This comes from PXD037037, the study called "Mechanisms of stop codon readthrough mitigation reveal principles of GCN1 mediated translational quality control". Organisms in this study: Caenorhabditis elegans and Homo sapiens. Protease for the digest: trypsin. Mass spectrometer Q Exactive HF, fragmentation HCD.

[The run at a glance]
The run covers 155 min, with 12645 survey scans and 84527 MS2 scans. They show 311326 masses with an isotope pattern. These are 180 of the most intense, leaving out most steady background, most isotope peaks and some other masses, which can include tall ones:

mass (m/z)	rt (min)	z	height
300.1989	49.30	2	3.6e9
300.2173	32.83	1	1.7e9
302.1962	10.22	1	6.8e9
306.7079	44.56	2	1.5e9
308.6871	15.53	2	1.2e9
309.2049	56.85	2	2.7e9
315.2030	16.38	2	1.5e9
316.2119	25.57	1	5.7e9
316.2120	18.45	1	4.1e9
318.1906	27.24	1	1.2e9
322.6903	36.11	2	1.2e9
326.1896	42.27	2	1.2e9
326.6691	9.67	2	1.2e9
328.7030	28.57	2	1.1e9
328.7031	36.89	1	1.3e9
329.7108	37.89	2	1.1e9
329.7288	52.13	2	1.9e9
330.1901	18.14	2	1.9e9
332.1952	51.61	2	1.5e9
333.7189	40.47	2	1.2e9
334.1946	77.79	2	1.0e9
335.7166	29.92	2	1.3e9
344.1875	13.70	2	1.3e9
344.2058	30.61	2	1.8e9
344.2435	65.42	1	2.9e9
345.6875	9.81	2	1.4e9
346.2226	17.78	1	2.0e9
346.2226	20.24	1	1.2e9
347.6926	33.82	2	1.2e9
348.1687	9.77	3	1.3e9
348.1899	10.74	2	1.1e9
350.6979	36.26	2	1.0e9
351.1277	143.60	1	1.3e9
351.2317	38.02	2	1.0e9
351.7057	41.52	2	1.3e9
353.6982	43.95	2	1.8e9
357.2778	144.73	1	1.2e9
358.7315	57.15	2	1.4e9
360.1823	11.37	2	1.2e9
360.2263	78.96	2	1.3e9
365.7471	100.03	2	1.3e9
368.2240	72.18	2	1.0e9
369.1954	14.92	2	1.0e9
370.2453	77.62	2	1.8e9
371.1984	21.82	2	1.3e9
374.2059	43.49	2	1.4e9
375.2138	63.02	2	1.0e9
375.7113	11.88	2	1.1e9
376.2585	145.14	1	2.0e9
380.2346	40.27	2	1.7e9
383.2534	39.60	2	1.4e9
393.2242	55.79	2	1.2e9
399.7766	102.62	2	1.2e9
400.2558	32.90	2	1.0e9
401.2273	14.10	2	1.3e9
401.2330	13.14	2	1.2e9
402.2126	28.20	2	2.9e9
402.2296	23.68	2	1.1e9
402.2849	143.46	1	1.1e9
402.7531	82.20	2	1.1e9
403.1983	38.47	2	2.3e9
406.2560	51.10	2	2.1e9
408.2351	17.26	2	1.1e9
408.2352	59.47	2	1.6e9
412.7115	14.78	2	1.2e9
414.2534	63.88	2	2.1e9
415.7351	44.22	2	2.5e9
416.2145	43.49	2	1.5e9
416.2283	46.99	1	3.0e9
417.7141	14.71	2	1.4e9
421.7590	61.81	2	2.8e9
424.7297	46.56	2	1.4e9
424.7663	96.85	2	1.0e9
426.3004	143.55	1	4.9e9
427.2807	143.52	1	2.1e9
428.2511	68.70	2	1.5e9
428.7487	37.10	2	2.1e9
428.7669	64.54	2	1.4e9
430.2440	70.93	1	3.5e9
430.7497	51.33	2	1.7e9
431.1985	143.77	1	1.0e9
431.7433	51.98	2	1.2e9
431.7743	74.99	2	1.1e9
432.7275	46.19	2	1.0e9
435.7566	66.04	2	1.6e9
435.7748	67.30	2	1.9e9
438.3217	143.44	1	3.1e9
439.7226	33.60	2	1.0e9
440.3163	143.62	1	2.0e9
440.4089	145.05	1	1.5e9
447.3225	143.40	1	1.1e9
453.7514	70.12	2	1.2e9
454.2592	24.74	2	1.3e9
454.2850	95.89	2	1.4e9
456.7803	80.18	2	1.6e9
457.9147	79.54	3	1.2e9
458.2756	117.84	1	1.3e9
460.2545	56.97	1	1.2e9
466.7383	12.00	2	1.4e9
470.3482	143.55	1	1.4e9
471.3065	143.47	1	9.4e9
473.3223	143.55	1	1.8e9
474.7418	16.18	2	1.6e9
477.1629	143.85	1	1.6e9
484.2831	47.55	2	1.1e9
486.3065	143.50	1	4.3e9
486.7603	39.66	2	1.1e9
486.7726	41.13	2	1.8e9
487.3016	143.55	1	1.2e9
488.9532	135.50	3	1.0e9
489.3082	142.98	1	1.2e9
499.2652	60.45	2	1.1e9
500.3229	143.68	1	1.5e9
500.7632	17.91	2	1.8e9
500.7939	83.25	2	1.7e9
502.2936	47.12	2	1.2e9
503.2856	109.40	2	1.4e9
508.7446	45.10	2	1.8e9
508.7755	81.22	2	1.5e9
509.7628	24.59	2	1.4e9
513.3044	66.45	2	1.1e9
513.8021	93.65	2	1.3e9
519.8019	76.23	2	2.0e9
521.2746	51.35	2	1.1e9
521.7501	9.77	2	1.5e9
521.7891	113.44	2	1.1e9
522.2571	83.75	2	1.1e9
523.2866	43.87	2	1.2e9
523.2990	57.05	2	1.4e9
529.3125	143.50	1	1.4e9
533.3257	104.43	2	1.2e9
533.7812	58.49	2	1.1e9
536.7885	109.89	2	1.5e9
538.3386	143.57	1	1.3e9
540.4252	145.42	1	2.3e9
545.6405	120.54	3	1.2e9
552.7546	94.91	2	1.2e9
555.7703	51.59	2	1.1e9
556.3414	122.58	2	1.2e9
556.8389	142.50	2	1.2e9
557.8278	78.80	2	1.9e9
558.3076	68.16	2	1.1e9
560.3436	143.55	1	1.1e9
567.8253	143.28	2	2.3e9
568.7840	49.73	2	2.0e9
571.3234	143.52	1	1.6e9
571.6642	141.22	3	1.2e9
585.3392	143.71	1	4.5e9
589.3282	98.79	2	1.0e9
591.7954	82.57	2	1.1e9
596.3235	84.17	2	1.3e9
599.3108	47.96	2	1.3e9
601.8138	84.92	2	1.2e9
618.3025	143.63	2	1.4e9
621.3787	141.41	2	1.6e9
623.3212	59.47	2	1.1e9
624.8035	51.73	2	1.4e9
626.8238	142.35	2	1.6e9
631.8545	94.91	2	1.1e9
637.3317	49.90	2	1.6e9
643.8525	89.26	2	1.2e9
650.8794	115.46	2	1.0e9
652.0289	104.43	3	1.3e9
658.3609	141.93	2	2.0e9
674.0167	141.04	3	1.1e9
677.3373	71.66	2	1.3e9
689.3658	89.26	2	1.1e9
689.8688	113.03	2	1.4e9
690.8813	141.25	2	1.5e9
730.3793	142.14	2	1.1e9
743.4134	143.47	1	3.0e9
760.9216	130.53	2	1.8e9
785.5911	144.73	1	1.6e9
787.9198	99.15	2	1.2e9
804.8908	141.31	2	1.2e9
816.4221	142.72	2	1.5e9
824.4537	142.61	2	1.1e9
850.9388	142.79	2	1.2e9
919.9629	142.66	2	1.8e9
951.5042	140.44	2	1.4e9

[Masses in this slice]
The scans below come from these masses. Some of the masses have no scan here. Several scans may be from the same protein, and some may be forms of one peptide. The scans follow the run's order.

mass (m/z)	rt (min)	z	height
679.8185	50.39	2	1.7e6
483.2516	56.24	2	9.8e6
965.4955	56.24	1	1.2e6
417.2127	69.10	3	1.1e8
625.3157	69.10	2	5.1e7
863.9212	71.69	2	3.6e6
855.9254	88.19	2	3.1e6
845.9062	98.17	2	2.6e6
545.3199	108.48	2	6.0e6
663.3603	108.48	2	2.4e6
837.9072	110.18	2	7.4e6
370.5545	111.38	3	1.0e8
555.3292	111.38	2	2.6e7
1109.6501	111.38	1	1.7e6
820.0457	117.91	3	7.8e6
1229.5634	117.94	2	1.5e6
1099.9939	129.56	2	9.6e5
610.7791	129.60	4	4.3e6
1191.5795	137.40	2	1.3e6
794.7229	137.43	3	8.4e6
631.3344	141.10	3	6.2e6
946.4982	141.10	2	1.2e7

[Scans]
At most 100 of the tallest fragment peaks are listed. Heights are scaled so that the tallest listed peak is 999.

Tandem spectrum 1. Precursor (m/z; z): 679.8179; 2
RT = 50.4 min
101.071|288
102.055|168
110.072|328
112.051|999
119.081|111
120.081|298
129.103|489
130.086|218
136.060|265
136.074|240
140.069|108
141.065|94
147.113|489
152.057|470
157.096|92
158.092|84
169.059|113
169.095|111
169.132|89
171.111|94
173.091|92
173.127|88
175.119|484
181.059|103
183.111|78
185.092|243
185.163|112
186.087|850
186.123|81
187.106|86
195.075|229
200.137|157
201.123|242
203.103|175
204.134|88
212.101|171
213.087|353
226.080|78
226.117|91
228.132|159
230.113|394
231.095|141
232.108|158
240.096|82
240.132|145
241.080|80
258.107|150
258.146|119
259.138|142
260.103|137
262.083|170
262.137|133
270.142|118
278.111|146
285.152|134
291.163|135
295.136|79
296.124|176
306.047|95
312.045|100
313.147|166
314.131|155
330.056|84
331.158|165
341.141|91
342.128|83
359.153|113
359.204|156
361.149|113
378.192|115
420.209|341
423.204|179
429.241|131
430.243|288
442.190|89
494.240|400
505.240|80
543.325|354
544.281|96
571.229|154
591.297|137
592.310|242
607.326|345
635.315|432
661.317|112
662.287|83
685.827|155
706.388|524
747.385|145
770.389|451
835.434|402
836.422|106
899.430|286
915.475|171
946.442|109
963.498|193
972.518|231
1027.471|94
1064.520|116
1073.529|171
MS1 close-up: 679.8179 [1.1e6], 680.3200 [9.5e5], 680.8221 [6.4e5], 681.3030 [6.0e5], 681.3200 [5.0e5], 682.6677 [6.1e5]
Assignments: {"175.12": "y1 +R", "423.20": "y3 +TM(ox)", "494.24": "y4 +A", "607.33": "y5 +L", "770.39": "y6 +Y", "899.43": "y7 +E", "231.10": "b2 +ET", "158.09": "y1-NH3", "359.20": "y3-CH4SO", "430.24": "y4-CH4SO", "543.33": "y5-CH4SO", "706.39": "y6-CH4SO", "835.43": "y7-CH4SO", "505.24": "y8-H2O(2+)", "213.09": "b2-H2O", "314.13": "b3-H2O", "442.19": "b4-H2O", "571.23": "b5-H2O", "102.06": "a1", "203.10": "a2", "101.07": "imm Q", "136.07": "imm Y"}
What it could be:
1) ETTQEYLATM(ox)R 99%
Source protein: FGFR1 oncogene partner 2 homolog (C14B1.8, Q17964)

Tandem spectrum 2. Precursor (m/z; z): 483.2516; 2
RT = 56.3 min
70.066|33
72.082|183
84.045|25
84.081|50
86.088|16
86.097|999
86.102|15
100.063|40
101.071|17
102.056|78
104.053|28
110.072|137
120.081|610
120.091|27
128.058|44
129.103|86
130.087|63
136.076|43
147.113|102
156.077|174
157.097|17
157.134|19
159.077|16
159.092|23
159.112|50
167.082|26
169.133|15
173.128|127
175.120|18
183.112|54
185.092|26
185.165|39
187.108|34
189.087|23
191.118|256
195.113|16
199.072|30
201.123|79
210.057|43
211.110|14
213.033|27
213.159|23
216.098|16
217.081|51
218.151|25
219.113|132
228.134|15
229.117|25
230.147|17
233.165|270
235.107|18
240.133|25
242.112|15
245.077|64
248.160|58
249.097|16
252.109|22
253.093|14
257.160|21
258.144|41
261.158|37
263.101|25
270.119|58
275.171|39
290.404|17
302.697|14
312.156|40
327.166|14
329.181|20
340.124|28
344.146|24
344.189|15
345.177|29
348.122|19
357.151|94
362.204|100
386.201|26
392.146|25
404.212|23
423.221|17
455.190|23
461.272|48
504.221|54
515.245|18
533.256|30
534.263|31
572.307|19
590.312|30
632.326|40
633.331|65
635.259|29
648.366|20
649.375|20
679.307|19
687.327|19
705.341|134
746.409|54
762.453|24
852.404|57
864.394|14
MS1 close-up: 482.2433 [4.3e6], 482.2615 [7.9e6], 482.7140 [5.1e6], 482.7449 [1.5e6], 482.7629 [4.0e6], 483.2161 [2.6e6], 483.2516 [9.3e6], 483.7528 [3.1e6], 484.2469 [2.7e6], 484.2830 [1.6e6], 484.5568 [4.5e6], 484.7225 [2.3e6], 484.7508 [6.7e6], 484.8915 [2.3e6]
Assignments: {"147.11": "y1 +K", "248.16": "y2 +T", "362.20": "y3 +N", "461.27": "y4 +V", "590.31": "y5 +E", "705.34": "y6 +D", "852.40": "y7 +F", "261.16": "b2 +LF", "129.10": "y1-H2O", "130.09": "y1-NH3", "230.15": "y2-H2O", "344.19": "y3-H2O", "345.18": "y3-NH3", "572.31": "y5-H2O", "687.33": "y6-H2O", "233.17": "a2", "201.12": "int EV-CO", "216.10": "int NT", "217.08": "int DE-CO", "229.12": "int EV", "235.11": "int FD-CO", "245.08": "int DE", "263.10": "int FD", "344.15": "int DEV", "392.15": "int FDE", "72.08": "imm V", "84.05": "imm E-H2O", "84.08": "imm K-NH3", "86.10": "imm L/I", "102.06": "imm E", "120.08": "imm F"}
What it could be:
1) LFDEVNTK 99%
Source protein: Glucosidase 2 subunit beta (CELE_ZK1307.8, G5EC87)

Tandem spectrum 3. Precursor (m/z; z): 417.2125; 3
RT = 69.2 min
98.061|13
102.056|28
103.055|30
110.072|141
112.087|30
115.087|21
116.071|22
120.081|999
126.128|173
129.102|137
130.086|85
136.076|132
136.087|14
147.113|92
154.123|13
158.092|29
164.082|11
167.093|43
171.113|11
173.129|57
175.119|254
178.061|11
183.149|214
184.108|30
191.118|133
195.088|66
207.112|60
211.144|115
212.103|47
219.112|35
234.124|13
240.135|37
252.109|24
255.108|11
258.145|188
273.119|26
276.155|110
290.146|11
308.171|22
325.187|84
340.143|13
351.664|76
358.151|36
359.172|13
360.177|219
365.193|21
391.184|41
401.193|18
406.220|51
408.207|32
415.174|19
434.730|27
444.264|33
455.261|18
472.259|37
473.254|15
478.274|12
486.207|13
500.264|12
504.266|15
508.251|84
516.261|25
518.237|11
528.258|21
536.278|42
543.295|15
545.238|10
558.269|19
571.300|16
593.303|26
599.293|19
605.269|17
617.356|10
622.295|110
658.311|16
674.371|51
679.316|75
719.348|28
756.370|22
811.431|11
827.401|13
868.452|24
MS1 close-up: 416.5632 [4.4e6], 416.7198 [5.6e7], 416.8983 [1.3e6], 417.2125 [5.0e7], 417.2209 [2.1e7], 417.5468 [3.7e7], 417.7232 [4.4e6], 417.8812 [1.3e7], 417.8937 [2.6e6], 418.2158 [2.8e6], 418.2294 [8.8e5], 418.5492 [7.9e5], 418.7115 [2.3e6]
Assignments: {"147.11": "y1 +K", "276.16": "y2 +E", "391.18": "y3 +D", "504.27": "y4 +I", "617.36": "y5 +L", "674.37": "y6 +G", "811.43": "y7 +H", "406.22": "y7(2+)", "868.45": "y8 +G", "434.73": "y8(2+)", "516.26": "y9(2+) +Y", "219.11": "b2 +FA", "129.10": "y1-H2O", "130.09": "y1-NH3", "258.15": "y2-H2O", "191.12": "a2", "167.09": "int GH-CO", "171.11": "int GL", "195.09": "int GH", "252.11": "int GHG", "308.17": "int HGL", "358.15": "int YGH", "365.19": "int GHGL", "415.17": "int YGHG", "102.06": "imm E", "110.07": "imm H", "120.08": "imm F", "136.08": "imm Y"}
What it could be:
1) FAYGHGLIDEK 99%
Source protein: Serine carboxypeptidase ctsa-1.1 (ctsa-1.1, P52717)

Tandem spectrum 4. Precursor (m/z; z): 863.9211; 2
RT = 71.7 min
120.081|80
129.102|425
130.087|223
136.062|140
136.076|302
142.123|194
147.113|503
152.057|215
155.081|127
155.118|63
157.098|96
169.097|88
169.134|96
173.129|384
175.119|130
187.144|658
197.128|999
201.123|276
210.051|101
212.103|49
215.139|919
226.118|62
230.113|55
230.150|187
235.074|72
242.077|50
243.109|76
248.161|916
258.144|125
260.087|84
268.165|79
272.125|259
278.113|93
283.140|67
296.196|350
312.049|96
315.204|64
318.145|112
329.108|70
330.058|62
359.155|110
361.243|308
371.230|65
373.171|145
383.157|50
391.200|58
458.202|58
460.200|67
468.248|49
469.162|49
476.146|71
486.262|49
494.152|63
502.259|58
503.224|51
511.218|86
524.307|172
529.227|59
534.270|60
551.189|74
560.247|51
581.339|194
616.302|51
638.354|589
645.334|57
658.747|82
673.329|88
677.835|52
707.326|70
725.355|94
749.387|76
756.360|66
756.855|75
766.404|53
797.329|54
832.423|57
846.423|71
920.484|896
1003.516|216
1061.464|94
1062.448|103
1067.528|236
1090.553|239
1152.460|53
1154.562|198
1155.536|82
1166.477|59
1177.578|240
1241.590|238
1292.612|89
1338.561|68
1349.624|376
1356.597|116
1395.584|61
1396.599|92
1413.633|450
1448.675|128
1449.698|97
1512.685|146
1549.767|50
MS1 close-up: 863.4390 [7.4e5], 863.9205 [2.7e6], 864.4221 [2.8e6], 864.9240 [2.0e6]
Assignments: {"147.11": "y1 +K", "248.16": "y2 +T", "361.24": "y3 +I", "524.31": "y4 +Y", "581.34": "y5 +G", "638.35": "y6 +G", "766.40": "y7 +Q", "920.48": "y9 +GP", "1067.53": "y10 +M(ox)", "534.27": "y10(2+)", "1154.56": "y11 +S", "1241.59": "y12 +S", "1356.60": "y13 +D", "1413.63": "y14 +G", "707.33": "y14(2+)", "1512.69": "y15 +V", "756.86": "y15(2+)", "215.14": "b2 +IT", "371.23": "b4 +VG", "486.26": "b5 +D", "129.10": "y1-H2O", "130.09": "y1-NH3", "230.15": "y2-H2O", "749.39": "y7-NH3", "846.42": "y8-NH3", "1003.52": "y10-CH4SO", "1090.55": "y11-CH4SO", "1292.61": "y13-CH4SO", "1396.60": "y14-NH3", "197.13": "b2-H2O", "296.20": "b3-H2O", "468.25": "b5-H2O", "187.14": "a2", "155.08": "int GP", "157.10": "int VG", "173.13": "int TV-CO", "201.12": "int TV", "226.12": "int PQ", "235.07": "int SM(ox)", "242.08": "int GDS-H2O", "243.11": "int QGG", "258.14": "int TVG", "260.09": "int GDS", "272.13": "int VGD", "278.11": "int GGY", "283.14": "int GPQ", "359.16": "int VGDS", "373.17": "int TVGD", "391.20": "int GGYI", "503.22": "int PQGGY", "136.08": "imm Y"}
What it could be:
1) ITVGDSSM(ox)GPQGGYITK 99%
Source protein: Synaptosomal-associated protein (ric-4, A5PEW5)

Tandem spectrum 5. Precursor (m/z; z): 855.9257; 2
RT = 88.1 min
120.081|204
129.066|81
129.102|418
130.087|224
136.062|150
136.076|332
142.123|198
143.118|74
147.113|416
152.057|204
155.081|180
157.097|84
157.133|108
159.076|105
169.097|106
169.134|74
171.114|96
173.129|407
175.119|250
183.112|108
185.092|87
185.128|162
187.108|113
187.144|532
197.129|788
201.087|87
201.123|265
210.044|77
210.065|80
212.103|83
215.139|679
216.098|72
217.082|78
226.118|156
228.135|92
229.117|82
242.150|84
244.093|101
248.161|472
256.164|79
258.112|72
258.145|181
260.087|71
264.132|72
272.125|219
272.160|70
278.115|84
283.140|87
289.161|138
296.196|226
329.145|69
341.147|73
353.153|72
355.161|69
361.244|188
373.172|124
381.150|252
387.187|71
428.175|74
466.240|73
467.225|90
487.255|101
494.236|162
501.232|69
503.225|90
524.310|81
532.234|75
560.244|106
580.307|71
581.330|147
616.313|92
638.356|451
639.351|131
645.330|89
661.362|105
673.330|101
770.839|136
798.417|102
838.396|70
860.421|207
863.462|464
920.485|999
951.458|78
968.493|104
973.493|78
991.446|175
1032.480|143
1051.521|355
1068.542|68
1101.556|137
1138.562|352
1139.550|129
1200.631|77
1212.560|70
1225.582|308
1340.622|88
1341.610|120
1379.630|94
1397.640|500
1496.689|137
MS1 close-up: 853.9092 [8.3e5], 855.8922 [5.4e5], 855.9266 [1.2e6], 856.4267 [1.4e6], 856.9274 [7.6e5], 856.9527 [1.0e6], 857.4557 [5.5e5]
Compared with scan 4, the neutral mass is about 15.99 Da lighter. Shared peaks include scan 4's b2, y1, y2, y3, y4, y5, y6 and y9. Shifted by that mass: scan 4's y10 to 1051.52, y11 to 1138.56, y12 to 1225.58, y13 to 1340.62, y14 to 1397.64.
Assignments: {"147.11": "y1 +K", "248.16": "y2 +T", "361.24": "y3 +I", "524.31": "y4 +Y", "581.33": "y5 +G", "638.36": "y6 +G", "863.46": "y8 +PQ", "920.49": "y9 +G", "1051.52": "y10 +M", "1138.56": "y11 +S", "1225.58": "y12 +S", "1340.62": "y13 +D", "1397.64": "y14 +G", "1496.69": "y15 +V", "215.14": "b2 +IT", "129.10": "y1-H2O", "130.09": "y1-NH3", "1379.63": "y14-H2O", "197.13": "b2-H2O", "296.20": "b3-H2O", "187.14": "a2", "155.08": "int GP", "157.10": "int VG", "173.13": "int TV-CO", "183.11": "int TV-H2O", "201.12": "int TV", "226.12": "int PQ", "258.15": "int TVG", "260.09": "int GDS", "272.13": "int VGD", "278.12": "int GGY", "283.14": "int GPQ", "373.17": "int TVGD", "503.23": "int PQGGY", "616.31": "int PQGGYI", "136.08": "imm Y"}
What it could be:
1) ITVGDSSMGPQGGYITK 99%
Source protein: Synaptosomal-associated protein (ric-4, A5PEW5)

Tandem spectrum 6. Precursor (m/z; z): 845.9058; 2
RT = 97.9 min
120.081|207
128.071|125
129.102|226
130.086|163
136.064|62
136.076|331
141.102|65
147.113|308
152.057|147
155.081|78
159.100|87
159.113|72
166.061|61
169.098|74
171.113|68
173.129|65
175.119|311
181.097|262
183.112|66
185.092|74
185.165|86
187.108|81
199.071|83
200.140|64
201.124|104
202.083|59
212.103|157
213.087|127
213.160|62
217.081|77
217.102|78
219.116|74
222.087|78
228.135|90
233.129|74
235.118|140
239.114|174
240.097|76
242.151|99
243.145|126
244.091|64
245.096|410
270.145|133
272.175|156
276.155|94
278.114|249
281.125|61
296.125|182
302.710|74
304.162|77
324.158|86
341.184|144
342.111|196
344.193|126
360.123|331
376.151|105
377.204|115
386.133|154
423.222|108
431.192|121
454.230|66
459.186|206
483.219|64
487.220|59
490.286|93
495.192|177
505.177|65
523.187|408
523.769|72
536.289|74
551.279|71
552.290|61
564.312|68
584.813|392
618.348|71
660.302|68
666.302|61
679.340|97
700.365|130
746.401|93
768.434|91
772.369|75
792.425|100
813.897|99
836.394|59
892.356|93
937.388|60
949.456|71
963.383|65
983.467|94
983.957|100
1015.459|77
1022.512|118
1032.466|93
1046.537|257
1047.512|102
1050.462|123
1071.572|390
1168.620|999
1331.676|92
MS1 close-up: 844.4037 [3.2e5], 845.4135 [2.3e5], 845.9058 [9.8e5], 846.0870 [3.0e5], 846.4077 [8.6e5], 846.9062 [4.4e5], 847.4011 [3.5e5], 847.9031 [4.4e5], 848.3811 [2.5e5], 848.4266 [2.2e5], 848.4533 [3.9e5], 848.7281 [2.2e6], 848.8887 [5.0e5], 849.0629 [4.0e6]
Assignments: {"147.11": "y1 +K", "276.16": "y2 +E", "377.20": "y3 +T", "490.29": "y4 +L", "618.35": "y5 +Q", "746.40": "y6 +Q", "1071.57": "y9 +PEV", "536.29": "y9(2+)", "1168.62": "y10 +P", "584.81": "y10(2+)", "1331.68": "y11 +Y", "245.10": "b2 +M(ox)P", "360.12": "b3 +D", "523.19": "b4 +Y", "129.10": "y1-H2O", "130.09": "y1-NH3", "181.10": "b2-CH4SO", "296.13": "b3-CH4SO", "342.11": "b3-H2O", "459.19": "b4-CH4SO", "505.18": "b4-H2O", "217.10": "a2", "495.19": "a4", "324.16": "int PPE", "376.15": "int PDY", "423.22": "int PPEV", "454.23": "int PEVQ", "487.22": "int YPPE", "551.28": "int PPEVQ", "679.34": "int PPEVQQ", "136.08": "imm Y"}
What it could be:
1) M(ox)PDYPPEVQQLTEK 99%
Source protein: Glucosidase 2 subunit beta (CELE_ZK1307.8, G5EC87)

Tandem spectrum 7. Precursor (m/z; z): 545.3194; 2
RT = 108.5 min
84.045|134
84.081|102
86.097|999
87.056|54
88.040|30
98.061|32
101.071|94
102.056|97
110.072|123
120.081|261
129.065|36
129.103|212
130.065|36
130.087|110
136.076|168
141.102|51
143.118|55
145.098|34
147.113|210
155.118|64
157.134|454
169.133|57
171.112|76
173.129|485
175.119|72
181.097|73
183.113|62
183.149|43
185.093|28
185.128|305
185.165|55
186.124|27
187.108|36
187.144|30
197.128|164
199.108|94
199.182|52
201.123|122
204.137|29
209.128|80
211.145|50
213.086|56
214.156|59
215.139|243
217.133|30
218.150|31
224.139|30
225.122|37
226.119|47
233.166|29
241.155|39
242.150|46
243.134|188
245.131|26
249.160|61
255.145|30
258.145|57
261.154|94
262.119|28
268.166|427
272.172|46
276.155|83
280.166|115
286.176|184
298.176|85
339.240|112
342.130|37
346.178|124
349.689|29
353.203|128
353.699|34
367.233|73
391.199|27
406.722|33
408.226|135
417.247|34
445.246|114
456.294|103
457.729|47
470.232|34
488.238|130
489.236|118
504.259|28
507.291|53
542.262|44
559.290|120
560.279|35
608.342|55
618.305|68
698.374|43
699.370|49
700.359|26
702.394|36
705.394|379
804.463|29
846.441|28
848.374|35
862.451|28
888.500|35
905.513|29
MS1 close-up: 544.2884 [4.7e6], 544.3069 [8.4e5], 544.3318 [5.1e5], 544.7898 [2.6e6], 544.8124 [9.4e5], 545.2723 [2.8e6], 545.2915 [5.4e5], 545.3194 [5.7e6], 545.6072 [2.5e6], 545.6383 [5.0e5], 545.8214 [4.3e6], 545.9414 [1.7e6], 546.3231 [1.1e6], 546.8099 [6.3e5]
Assignments: {"147.11": "y1 +K", "261.15": "y2 +N", "408.23": "y3 +F", "507.29": "y4 +V", "608.34": "y5 +T", "705.39": "y6 +P", "353.20": "y6(2+)", "804.46": "y7 +V", "905.51": "y8 +T", "185.13": "b2 +AL", "286.18": "b3 +T", "129.10": "y1-H2O", "130.09": "y1-NH3", "391.20": "y3-NH3", "268.17": "b3-H2O", "367.23": "b4-H2O", "157.13": "a2", "169.13": "int VP-CO", "171.11": "int PT-CO", "173.13": "int TV-CO", "181.10": "int PT-H2O", "183.11": "int TV-H2O", "187.14": "int LT-CO", "197.13": "int VP", "199.11": "int PT", "201.12": "int TV", "215.14": "int LT", "262.12": "int FN", "280.17": "int TVP-H2O", "298.18": "int TVP", "445.25": "int PTVF", "559.29": "int PTVFN", "84.08": "imm K-NH3", "86.10": "imm L/I", "87.06": "imm N", "120.08": "imm F"}
What it could be:
1) ALTVPTVFNK 99%
Source protein: DNA ligase 1 (lig-1, Q27474)

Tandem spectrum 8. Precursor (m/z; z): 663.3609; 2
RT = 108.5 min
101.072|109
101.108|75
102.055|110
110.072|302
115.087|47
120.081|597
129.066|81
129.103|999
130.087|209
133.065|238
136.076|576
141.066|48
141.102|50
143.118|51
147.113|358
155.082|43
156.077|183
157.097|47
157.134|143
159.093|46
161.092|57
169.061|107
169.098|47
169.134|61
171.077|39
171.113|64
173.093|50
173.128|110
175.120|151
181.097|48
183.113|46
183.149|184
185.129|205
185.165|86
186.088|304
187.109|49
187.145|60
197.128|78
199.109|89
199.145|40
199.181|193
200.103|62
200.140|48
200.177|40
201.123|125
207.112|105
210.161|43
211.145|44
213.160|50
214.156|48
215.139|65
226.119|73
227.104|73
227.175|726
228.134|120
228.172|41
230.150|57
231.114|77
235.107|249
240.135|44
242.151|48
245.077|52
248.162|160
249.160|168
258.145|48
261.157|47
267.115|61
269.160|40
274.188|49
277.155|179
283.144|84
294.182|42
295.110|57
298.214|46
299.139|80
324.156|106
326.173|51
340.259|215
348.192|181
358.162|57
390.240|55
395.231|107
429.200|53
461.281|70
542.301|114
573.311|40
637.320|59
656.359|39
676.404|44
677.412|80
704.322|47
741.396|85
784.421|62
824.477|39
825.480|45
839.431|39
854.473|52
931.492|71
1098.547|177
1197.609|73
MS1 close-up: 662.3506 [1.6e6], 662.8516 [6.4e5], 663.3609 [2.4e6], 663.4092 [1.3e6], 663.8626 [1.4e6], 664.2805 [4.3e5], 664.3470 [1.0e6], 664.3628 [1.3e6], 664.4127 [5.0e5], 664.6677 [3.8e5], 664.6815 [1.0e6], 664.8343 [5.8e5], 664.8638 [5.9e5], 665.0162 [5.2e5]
Assignments: {"147.11": "y1 +K", "248.16": "y2 +T", "395.23": "y3 +F", "542.30": "y4 +F", "741.40": "y6 +AQ", "854.47": "y7 +L", "1098.55": "y9 +DE", "1197.61": "y10 +V", "228.17": "b2 +KV", "656.36": "b6", "784.42": "b7 +Q", "931.49": "b8 +F", "129.10": "y1-H2O", "130.09": "y1-NH3", "230.15": "y2-H2O", "210.16": "b2-H2O", "211.15": "b2-NH3", "326.17": "b3-NH3", "101.11": "a1", "200.18": "a2", "358.16": "int DEL", "429.20": "int DELA", "101.07": "imm Q", "102.06": "imm E", "120.08": "imm F"}
What it could be:
1) KVDELAQFFTK 99%
Source protein: DNA ligase 1 (lig-1, Q27474)

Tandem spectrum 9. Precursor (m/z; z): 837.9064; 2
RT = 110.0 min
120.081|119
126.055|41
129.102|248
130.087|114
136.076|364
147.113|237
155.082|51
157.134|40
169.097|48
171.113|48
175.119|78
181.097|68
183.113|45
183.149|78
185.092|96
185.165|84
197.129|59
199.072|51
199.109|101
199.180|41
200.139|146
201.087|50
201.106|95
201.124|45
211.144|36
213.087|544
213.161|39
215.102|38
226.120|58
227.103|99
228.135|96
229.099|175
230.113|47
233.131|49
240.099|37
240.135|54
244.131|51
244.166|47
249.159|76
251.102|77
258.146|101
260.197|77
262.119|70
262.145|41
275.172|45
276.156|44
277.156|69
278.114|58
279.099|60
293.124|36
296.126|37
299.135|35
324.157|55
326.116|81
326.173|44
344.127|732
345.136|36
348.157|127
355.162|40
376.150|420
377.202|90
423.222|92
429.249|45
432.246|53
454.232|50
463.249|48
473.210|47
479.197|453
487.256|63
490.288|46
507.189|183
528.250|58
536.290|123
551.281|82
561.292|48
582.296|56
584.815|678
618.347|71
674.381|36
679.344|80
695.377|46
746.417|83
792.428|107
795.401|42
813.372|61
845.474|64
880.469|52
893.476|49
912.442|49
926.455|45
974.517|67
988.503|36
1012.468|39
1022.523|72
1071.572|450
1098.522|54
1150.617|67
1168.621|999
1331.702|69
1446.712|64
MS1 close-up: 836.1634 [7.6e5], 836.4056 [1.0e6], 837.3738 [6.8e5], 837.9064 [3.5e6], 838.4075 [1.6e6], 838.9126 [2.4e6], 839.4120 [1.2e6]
Relative to scan 6, this peptide measures about 16.00 Da lighter. Recurring here: that scan's y2, y3, y4, y5, y9, y9(2+), y10 and y10(2+). Shifted by that mass: scan 6's b2 to 229.10, b3 to 344.13, b4 to 507.19.
Assignments: {"147.11": "y1 +K", "276.16": "y2 +E", "377.20": "y3 +T", "490.29": "y4 +L", "618.35": "y5 +Q", "845.47": "y7 +VQ", "974.52": "y8 +E", "1071.57": "y9 +P", "536.29": "y9(2+)", "1168.62": "y10 +P", "584.82": "y10(2+)", "1446.71": "y12 +DY", "229.10": "b2 +MP", "344.13": "b3 +D", "507.19": "b4 +Y", "129.10": "y1-H2O", "130.09": "y1-NH3", "258.15": "y2-H2O", "1150.62": "y10-H2O", "326.12": "b3-H2O", "201.11": "a2", "479.20": "a4", "185.09": "int PD-CO", "199.11": "int PE-CO", "200.14": "int VQ-CO", "213.09": "int PD", "227.10": "int PE", "228.14": "int VQ", "251.10": "int DY-CO", "279.10": "int DY", "324.16": "int PPE", "326.17": "int PEV", "376.15": "int PDY", "423.22": "int PPEV", "454.23": "int PEVQ", "551.28": "int PPEVQ", "679.34": "int PPEVQQ", "695.38": "int PEVQQL", "136.08": "imm Y"}
What it could be:
1) MPDYPPEVQQLTEK 99%
Source protein: Glucosidase 2 subunit beta (CELE_ZK1307.8, G5EC87)

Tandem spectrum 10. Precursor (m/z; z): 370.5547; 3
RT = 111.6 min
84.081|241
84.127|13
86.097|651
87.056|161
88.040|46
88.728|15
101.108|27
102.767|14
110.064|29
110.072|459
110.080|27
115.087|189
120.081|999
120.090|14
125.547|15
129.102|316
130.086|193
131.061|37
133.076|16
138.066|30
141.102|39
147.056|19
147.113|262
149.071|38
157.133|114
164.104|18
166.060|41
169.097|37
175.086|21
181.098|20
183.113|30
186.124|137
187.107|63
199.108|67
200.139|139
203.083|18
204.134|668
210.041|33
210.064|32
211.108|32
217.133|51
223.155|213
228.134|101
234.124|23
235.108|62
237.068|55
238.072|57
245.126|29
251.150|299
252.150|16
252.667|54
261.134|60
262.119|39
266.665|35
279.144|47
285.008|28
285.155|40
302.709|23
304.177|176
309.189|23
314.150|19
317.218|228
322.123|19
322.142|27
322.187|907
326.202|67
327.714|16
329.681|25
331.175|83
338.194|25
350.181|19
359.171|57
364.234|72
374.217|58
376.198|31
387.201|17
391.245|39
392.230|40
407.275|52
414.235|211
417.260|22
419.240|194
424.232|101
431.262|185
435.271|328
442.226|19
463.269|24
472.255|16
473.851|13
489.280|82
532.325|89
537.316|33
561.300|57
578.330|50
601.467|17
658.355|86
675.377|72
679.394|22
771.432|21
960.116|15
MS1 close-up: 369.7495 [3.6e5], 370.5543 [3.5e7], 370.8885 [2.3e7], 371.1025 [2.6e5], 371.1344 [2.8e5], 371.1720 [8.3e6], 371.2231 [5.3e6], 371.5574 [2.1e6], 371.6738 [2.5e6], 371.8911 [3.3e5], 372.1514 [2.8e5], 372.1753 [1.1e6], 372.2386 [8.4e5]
Assignments: {"147.11": "y1 +K", "204.13": "y2 +G", "317.22": "y3 +L", "431.26": "y4 +N", "578.33": "y5 +F", "675.38": "y6 +P", "338.19": "y6(2+)", "463.27": "y8(2+) +HI", "322.19": "b3 +AIH", "435.27": "b4 +I", "532.33": "b5 +P", "266.67": "b5(2+)", "679.39": "b6 +F", "129.10": "y1-H2O", "130.09": "y1-NH3", "186.12": "y2-H2O", "187.11": "y2-NH3", "414.24": "y4-NH3", "561.30": "y5-NH3", "658.36": "y6-NH3", "329.68": "y6-NH3(2+)", "771.43": "y7-NH3", "304.18": "b3-H2O", "417.26": "b4-H2O", "157.13": "a2", "407.28": "a4", "200.14": "int NL-CO", "217.13": "int PF-CO", "223.16": "int IH-CO", "228.13": "int NL", "234.12": "int FN-CO", "245.13": "int PF", "251.15": "int IH", "262.12": "int FN", "285.16": "int NLG", "359.17": "int PFN", "364.23": "int IHI", "472.26": "int IPFN", "84.08": "imm K-NH3", "86.10": "imm L/I", "87.06": "imm N", "101.11": "imm K", "110.07": "imm H", "120.08": "imm F"}
What it could be:
1) AIHIPFNLGK 99%
Source protein: Serine carboxypeptidase ctsa-1.1 (ctsa-1.1, P52717)

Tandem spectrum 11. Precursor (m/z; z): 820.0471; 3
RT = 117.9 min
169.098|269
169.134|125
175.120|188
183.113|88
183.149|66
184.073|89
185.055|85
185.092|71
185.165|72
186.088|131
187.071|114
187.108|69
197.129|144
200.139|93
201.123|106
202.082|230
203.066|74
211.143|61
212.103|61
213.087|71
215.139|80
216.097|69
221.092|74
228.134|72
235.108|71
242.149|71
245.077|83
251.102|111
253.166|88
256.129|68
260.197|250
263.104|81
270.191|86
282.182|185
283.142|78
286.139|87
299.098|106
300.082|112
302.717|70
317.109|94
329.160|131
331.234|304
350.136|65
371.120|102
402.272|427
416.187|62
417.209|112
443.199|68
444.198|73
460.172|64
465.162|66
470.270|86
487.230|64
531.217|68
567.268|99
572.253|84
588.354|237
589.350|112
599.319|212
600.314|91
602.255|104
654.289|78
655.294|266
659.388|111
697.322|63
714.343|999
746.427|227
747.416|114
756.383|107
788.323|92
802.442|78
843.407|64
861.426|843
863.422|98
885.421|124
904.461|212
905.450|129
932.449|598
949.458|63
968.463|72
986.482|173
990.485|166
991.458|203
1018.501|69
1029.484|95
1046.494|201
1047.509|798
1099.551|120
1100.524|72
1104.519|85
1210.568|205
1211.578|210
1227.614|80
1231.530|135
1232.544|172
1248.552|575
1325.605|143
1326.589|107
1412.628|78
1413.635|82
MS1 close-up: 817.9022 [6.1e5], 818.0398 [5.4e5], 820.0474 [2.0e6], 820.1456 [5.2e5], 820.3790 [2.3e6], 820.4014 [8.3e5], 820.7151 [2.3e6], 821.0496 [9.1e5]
Assignments: {"260.20": "y2 +LK", "331.23": "y3 +A", "402.27": "y4 +A", "588.35": "y5 +W", "659.39": "y6 +A", "746.43": "y7 +S", "990.49": "y9 +ED", "1047.51": "y10 +G", "1210.57": "y11 +Y", "1325.61": "y12 +D", "1412.63": "y13 +S", "270.19": "b2 +IR", "470.27": "b4 +EA", "599.32": "b5 +E", "714.34": "b6 +D", "861.43": "b7 +F", "932.45": "b8 +A", "1046.49": "b9 +N", "567.27": "b10(2+) +S", "1248.55": "b11 +D", "487.23": "y9-NH3(2+)", "1029.48": "y10-H2O", "654.29": "y12-H2O(2+)", "253.17": "b2-NH3", "697.32": "b6-NH3", "843.41": "b7-H2O", "1231.53": "b11-NH3", "1018.50": "a9", "184.07": "int NS-H2O", "185.06": "int SD-H2O", "186.09": "int AN", "187.07": "int GE", "202.08": "int NS", "203.07": "int SD", "221.09": "int YG", "235.11": "int DF-CO", "245.08": "int ED", "263.10": "int DF", "299.10": "int NSD-H2O", "317.11": "int NSD", "329.16": "int AWA", "350.14": "int YGE", "465.16": "int DYGE", "1211.58": "y11+i", "1232.54": "b11-NH3+i", "1413.64": "y13+i"}
What it could be:
1) IREAEDFANSDYGEDSAWAALK 99%
Source protein: Glucosidase 2 subunit beta (CELE_ZK1307.8, G5EC87)

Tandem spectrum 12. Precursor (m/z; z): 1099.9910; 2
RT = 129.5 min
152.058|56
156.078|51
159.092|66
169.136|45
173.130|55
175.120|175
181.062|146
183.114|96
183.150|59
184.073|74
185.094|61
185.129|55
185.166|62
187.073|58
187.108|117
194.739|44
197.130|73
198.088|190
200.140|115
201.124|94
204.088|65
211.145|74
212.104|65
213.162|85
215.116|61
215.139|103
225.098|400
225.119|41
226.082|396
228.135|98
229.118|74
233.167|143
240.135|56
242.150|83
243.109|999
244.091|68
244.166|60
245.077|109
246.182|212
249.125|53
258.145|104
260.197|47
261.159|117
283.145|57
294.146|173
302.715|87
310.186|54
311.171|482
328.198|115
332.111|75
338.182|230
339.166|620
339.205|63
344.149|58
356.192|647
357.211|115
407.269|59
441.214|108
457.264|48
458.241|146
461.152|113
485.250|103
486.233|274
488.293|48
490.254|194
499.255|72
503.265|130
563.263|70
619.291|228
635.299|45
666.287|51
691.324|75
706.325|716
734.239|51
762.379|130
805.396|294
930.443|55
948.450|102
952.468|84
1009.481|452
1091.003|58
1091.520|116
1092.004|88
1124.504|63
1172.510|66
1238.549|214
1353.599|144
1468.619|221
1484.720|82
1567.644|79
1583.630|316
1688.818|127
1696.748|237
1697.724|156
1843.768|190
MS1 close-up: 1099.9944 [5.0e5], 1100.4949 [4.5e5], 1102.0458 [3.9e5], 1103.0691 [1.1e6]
Assignments: {"246.18": "y2 +VK", "490.25": "y4 +DE", "619.29": "y5 +E", "706.33": "y6 +S", "805.40": "y7 +V", "952.47": "y8 +F", "1009.48": "y9 +G", "1124.50": "y10 +D", "1238.55": "y11 +N", "1353.60": "y12 +D", "1468.62": "y13 +D", "1583.63": "y14 +D", "1696.75": "y15 +L", "1843.77": "y16 +F", "243.11": "b2 +QN", "356.19": "b3 +I", "503.27": "b4 +F", "357.21": "y3-H2O", "225.10": "b2-H2O", "226.08": "b2-NH3", "338.18": "b3-H2O", "339.17": "b3-NH3", "485.25": "b4-H2O", "486.23": "b4-NH3", "215.12": "a2", "328.20": "a3", "1091.00": "p-H2O(2+)", "187.11": "int VS", "200.14": "int NI-CO", "201.12": "int LD-CO", "228.14": "int NI", "229.12": "int LD", "233.17": "int IF-CO", "245.08": "int ED", "261.16": "int IF", "332.11": "int SED", "461.15": "int SEDE"}
What it could be:
1) QNIFLDDDNDGFVSEDEVK 99%
Source protein: Glucosidase 2 subunit beta (CELE_ZK1307.8, G5EC87)

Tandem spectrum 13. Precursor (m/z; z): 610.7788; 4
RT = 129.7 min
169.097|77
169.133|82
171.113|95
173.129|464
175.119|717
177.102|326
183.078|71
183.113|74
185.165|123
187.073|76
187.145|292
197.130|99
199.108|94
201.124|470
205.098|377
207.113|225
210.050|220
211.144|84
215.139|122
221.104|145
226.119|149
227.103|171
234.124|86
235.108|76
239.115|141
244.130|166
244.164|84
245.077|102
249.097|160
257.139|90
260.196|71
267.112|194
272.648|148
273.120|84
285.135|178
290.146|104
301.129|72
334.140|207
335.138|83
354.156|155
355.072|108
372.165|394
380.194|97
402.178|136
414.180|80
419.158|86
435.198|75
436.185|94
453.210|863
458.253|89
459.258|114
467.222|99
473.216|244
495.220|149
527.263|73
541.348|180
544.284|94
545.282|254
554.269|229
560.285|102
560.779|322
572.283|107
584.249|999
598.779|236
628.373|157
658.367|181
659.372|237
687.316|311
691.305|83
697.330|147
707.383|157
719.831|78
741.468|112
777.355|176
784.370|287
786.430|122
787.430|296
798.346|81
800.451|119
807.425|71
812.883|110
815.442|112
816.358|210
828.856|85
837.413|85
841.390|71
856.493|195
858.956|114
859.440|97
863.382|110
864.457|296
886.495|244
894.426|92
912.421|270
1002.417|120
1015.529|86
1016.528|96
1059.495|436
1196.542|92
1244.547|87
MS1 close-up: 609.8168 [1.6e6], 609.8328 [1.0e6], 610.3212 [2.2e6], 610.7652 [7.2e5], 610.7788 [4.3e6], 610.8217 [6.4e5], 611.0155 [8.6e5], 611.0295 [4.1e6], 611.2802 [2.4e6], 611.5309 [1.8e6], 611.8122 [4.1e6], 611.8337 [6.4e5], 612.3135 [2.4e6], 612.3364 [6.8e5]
Assignments: {"175.12": "y1 +R", "290.15": "y2 +D", "453.21": "y3 +Y", "584.25": "y4 +M", "697.33": "y5 +L", "784.37": "y6 +S", "912.42": "y7 +Q", "1059.50": "y8 +F", "1196.54": "y9 +H", "598.78": "y9(2+)", "777.36": "y12(2+) +DLE", "812.88": "y13(2+) +A", "235.11": "b2 +AY", "372.17": "b3 +H", "473.22": "b4 +T", "572.28": "b5 +V", "687.32": "b6 +D", "816.36": "b7 +E", "1002.42": "b9 +AD", "1244.55": "b11 +LE", "691.31": "b12(2+) +H", "828.86": "b14(2+) +FQ", "273.12": "y2-NH3", "435.20": "y3-H2O", "436.19": "y3-NH3", "894.43": "y7-H2O", "354.16": "b3-H2O", "554.27": "b5-H2O", "798.35": "b7-H2O", "863.38": "b15-H2O(2+)", "207.11": "a2", "544.28": "a5", "173.13": "int TV-CO", "183.11": "int TV-H2O", "187.07": "int AD", "201.12": "int TV", "221.10": "int HT-H2O", "239.12": "int HT", "245.08": "int DE", "257.14": "int HF-CO", "285.14": "int HF", "301.13": "int YH", "380.19": "int LEH", "402.18": "int YHT", "414.18": "int EHF", "495.22": "int DLEH", "527.26": "int LEHF"}
What it could be:
1) AYHTVDEADLEHFQSLMYDR 99%
Source protein: Glucosidase 2 subunit beta (CELE_ZK1307.8, G5EC87)

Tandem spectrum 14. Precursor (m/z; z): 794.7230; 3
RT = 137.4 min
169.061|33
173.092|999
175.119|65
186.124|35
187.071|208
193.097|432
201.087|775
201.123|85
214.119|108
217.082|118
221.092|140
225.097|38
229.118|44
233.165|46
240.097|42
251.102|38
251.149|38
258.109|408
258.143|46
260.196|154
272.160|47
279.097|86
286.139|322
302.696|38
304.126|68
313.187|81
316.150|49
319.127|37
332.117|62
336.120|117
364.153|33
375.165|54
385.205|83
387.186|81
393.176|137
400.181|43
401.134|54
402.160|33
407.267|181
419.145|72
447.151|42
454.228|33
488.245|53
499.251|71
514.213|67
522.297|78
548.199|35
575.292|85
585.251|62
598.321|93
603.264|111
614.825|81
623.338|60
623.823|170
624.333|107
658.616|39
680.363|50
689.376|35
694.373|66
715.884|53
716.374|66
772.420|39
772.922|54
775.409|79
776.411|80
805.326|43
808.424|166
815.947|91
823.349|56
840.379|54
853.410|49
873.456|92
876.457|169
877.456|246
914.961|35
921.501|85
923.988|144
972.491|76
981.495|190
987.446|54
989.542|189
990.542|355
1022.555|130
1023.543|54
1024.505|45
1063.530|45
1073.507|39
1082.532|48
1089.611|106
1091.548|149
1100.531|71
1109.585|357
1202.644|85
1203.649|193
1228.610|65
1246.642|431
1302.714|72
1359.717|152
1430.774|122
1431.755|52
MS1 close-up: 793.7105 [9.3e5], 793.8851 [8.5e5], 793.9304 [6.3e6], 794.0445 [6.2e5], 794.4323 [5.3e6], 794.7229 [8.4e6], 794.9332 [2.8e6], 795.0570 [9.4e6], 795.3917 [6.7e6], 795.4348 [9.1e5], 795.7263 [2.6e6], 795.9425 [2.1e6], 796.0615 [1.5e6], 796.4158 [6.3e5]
Assignments: {"260.20": "y2 +IK", "407.27": "y3 +F", "522.30": "y4 +D", "623.34": "y5 +T", "694.37": "y6 +A", "808.42": "y7 +N", "921.50": "y8 +I", "1022.56": "y9 +T", "1109.59": "y10 +S", "1246.64": "y11 +H", "623.82": "y11(2+)", "1359.72": "y12 +I", "680.36": "y12(2+)", "1430.77": "y13 +A", "715.88": "y13(2+)", "772.42": "y14(2+) +L", "815.95": "y15(2+) +S", "873.46": "y16(2+) +D", "923.99": "y17(2+) +T", "981.50": "y18(2+) +D", "1091.55": "y20(2+) +GY", "201.09": "b2 +AE", "258.11": "b3 +G", "1228.61": "y11-H2O", "614.83": "y11-H2O(2+)", "914.96": "y17-H2O(2+)", "972.49": "y18-H2O(2+)", "1082.53": "y20-H2O(2+)", "240.10": "b3-H2O", "173.09": "a2", "193.10": "int GY-CO", "201.12": "int SL", "217.08": "int DT", "221.09": "int GY", "225.10": "int HS", "251.10": "int YD-CO", "251.15": "int IH", "272.16": "int SLA", "279.10": "int YD", "316.15": "int DSL", "336.12": "int GYD", "364.15": "int TDF", "387.19": "int DSLA", "402.16": "int NATD", "772.92": "y14(2+)+i"}
What it could be:
1) AEGYDTDSLAIHSTINATDFIK 99%
Source protein: Putative rRNA methyltransferase (CELE_H06I04.3, Q9N5N9)
Further peaks fit a co-eluting peptide: DAVVNVITSISNAQR (2+), giving y1 175.12, b2 187.07, b3 286.14, b4 385.21, b5 499.25, y5 575.29, b6 598.32, y7 775.41, y8 876.46, y9 989.54, y11 1202.64

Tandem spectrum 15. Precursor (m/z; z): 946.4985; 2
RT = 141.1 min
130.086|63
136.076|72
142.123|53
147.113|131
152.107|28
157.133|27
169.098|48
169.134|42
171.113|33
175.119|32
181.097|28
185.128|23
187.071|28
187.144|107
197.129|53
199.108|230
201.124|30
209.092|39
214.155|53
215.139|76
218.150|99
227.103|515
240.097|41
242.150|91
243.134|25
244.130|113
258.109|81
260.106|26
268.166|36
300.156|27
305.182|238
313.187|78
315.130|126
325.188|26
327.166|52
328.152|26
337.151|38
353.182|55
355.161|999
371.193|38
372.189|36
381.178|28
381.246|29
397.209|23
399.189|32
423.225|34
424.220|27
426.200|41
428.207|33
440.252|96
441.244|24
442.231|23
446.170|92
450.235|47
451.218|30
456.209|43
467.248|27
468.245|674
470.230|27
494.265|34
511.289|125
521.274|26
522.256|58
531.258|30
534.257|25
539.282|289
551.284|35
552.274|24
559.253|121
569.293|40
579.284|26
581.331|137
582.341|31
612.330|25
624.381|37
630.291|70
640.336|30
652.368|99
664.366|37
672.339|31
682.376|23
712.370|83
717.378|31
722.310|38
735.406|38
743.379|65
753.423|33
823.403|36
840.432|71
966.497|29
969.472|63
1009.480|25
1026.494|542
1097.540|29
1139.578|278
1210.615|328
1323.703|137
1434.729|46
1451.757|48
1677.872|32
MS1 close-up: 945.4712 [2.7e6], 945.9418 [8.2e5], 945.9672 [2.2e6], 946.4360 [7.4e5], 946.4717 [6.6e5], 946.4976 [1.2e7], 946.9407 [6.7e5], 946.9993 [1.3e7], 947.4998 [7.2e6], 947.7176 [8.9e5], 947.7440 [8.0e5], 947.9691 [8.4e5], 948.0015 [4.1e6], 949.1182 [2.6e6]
Assignments: {"147.11": "y1 +K", "218.15": "y2 +A", "305.18": "y3 +S", "468.25": "y4 +Y", "581.33": "y5 +I", "712.37": "y6 +M", "840.43": "y7 +Q", "969.47": "y8 +E", "1026.49": "y9 +G", "1139.58": "y10 +I", "1210.62": "y11 +A", "1323.70": "y12 +L", "1451.76": "y13 +Q", "215.14": "b2 +LT", "569.29": "b5 +PEQ", "682.38": "b6 +L", "130.09": "y1-NH3", "201.12": "y2-NH3", "450.24": "y4-H2O", "451.22": "y4-NH3", "823.40": "y7-NH3", "1434.73": "y13-NH3", "717.38": "y13-H2O(2+)", "197.13": "b2-H2O", "423.23": "b4-H2O", "551.28": "b5-H2O", "664.37": "b6-H2O", "735.41": "b7-H2O", "187.14": "a2", "157.13": "int LA-CO", "171.11": "int IG", "181.10": "int TP-H2O", "185.13": "int LA", "187.07": "int GE", "199.11": "int TP", "209.09": "int PE-H2O", "214.16": "int QL-CO", "227.10": "int PE", "240.10": "int EQ-H2O", "242.15": "int QL", "258.11": "int EQ", "260.11": "int QM", "300.16": "int IGE", "313.19": "int QLA", "315.13": "int GEQ", "328.15": "int TPE", "337.15": "int PEQ-H2O", "353.18": "int EQL-H2O", "355.16": "int PEQ", "371.19": "int EQL", "442.23": "int EQLA", "446.17": "int GEQM", "456.21": "int TPEQ", "539.28": "int PEQLA", "652.37": "int PEQLAI", "136.08": "imm Y"}
What it could be:
1) LTPEQLAIGEQMIYSAK 99%
Source protein: Putative rRNA methyltransferase (CELE_H06I04.3, Q9N5N9)

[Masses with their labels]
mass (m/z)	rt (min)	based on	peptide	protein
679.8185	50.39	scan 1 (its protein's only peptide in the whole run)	ETTQEYLATM(ox)R	C14B1.8 (rests on one peptide)
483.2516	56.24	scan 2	LFDEVNTK	Glucosidase 2 subunit beta (G5EC87)
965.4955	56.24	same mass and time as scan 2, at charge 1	LFDEVNTK	Glucosidase 2 subunit beta (G5EC87)
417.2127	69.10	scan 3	FAYGHGLIDEK	ctsa-1.1
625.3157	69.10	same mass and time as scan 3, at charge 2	FAYGHGLIDEK	ctsa-1.1
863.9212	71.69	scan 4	ITVGDSSM(ox)GPQGGYITK	ric-4
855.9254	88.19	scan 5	ITVGDSSMGPQGGYITK	ric-4
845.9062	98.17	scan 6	M(ox)PDYPPEVQQLTEK	Glucosidase 2 subunit beta (G5EC87)
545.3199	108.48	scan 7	ALTVPTVFNK	lig-1
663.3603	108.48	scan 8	KVDELAQFFTK	lig-1
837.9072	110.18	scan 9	MPDYPPEVQQLTEK	Glucosidase 2 subunit beta (G5EC87)
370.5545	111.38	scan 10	AIHIPFNLGK	ctsa-1.1
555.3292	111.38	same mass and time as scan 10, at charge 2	AIHIPFNLGK	ctsa-1.1
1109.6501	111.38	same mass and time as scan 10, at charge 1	AIHIPFNLGK	ctsa-1.1
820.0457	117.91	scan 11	IREAEDFANSDYGEDSAWAALK	Glucosidase 2 subunit beta (G5EC87)
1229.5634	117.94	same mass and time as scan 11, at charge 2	IREAEDFANSDYGEDSAWAALK	Glucosidase 2 subunit beta (G5EC87)
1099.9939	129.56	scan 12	QNIFLDDDNDGFVSEDEVK	Glucosidase 2 subunit beta (G5EC87)
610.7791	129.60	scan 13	AYHTVDEADLEHFQSLMYDR	Glucosidase 2 subunit beta (G5EC87)
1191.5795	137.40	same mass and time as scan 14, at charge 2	AEGYDTDSLAIHSTINATDFIK	Putative rRNA methyltransferase (Q9N5N9)
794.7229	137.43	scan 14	AEGYDTDSLAIHSTINATDFIK	Putative rRNA methyltransferase (Q9N5N9)
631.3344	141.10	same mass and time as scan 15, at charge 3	LTPEQLAIGEQMIYSAK	Putative rRNA methyltransferase (Q9N5N9)
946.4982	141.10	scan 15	LTPEQLAIGEQMIYSAK	Putative rRNA methyltransferase (Q9N5N9)

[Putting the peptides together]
- Scans 2, 6, 9, 11, 12 and 13: 5 peptides of Glucosidase 2 subunit beta (CELE_ZK1307.8, G5EC87). These scans cover residues 241-279, 339-352, 359-366 and 374-395 of its 507 residues.
- Scans 3 and 10: 2 peptides of Serine carboxypeptidase ctsa-1.1 (ctsa-1.1, P52717). These scans cover residues 208-218 and 344-353 of its 469 residues.
- Scans 7 and 8: 2 peptides of DNA ligase 1 (lig-1, Q27474). These scans cover residues 39-49 and 129-138 of its 773 residues.
- Scans 14 and 15: 2 peptides of Putative rRNA methyltransferase (CELE_H06I04.3, Q9N5N9). These scans cover residues 243-264 and 629-645 of its 833 residues.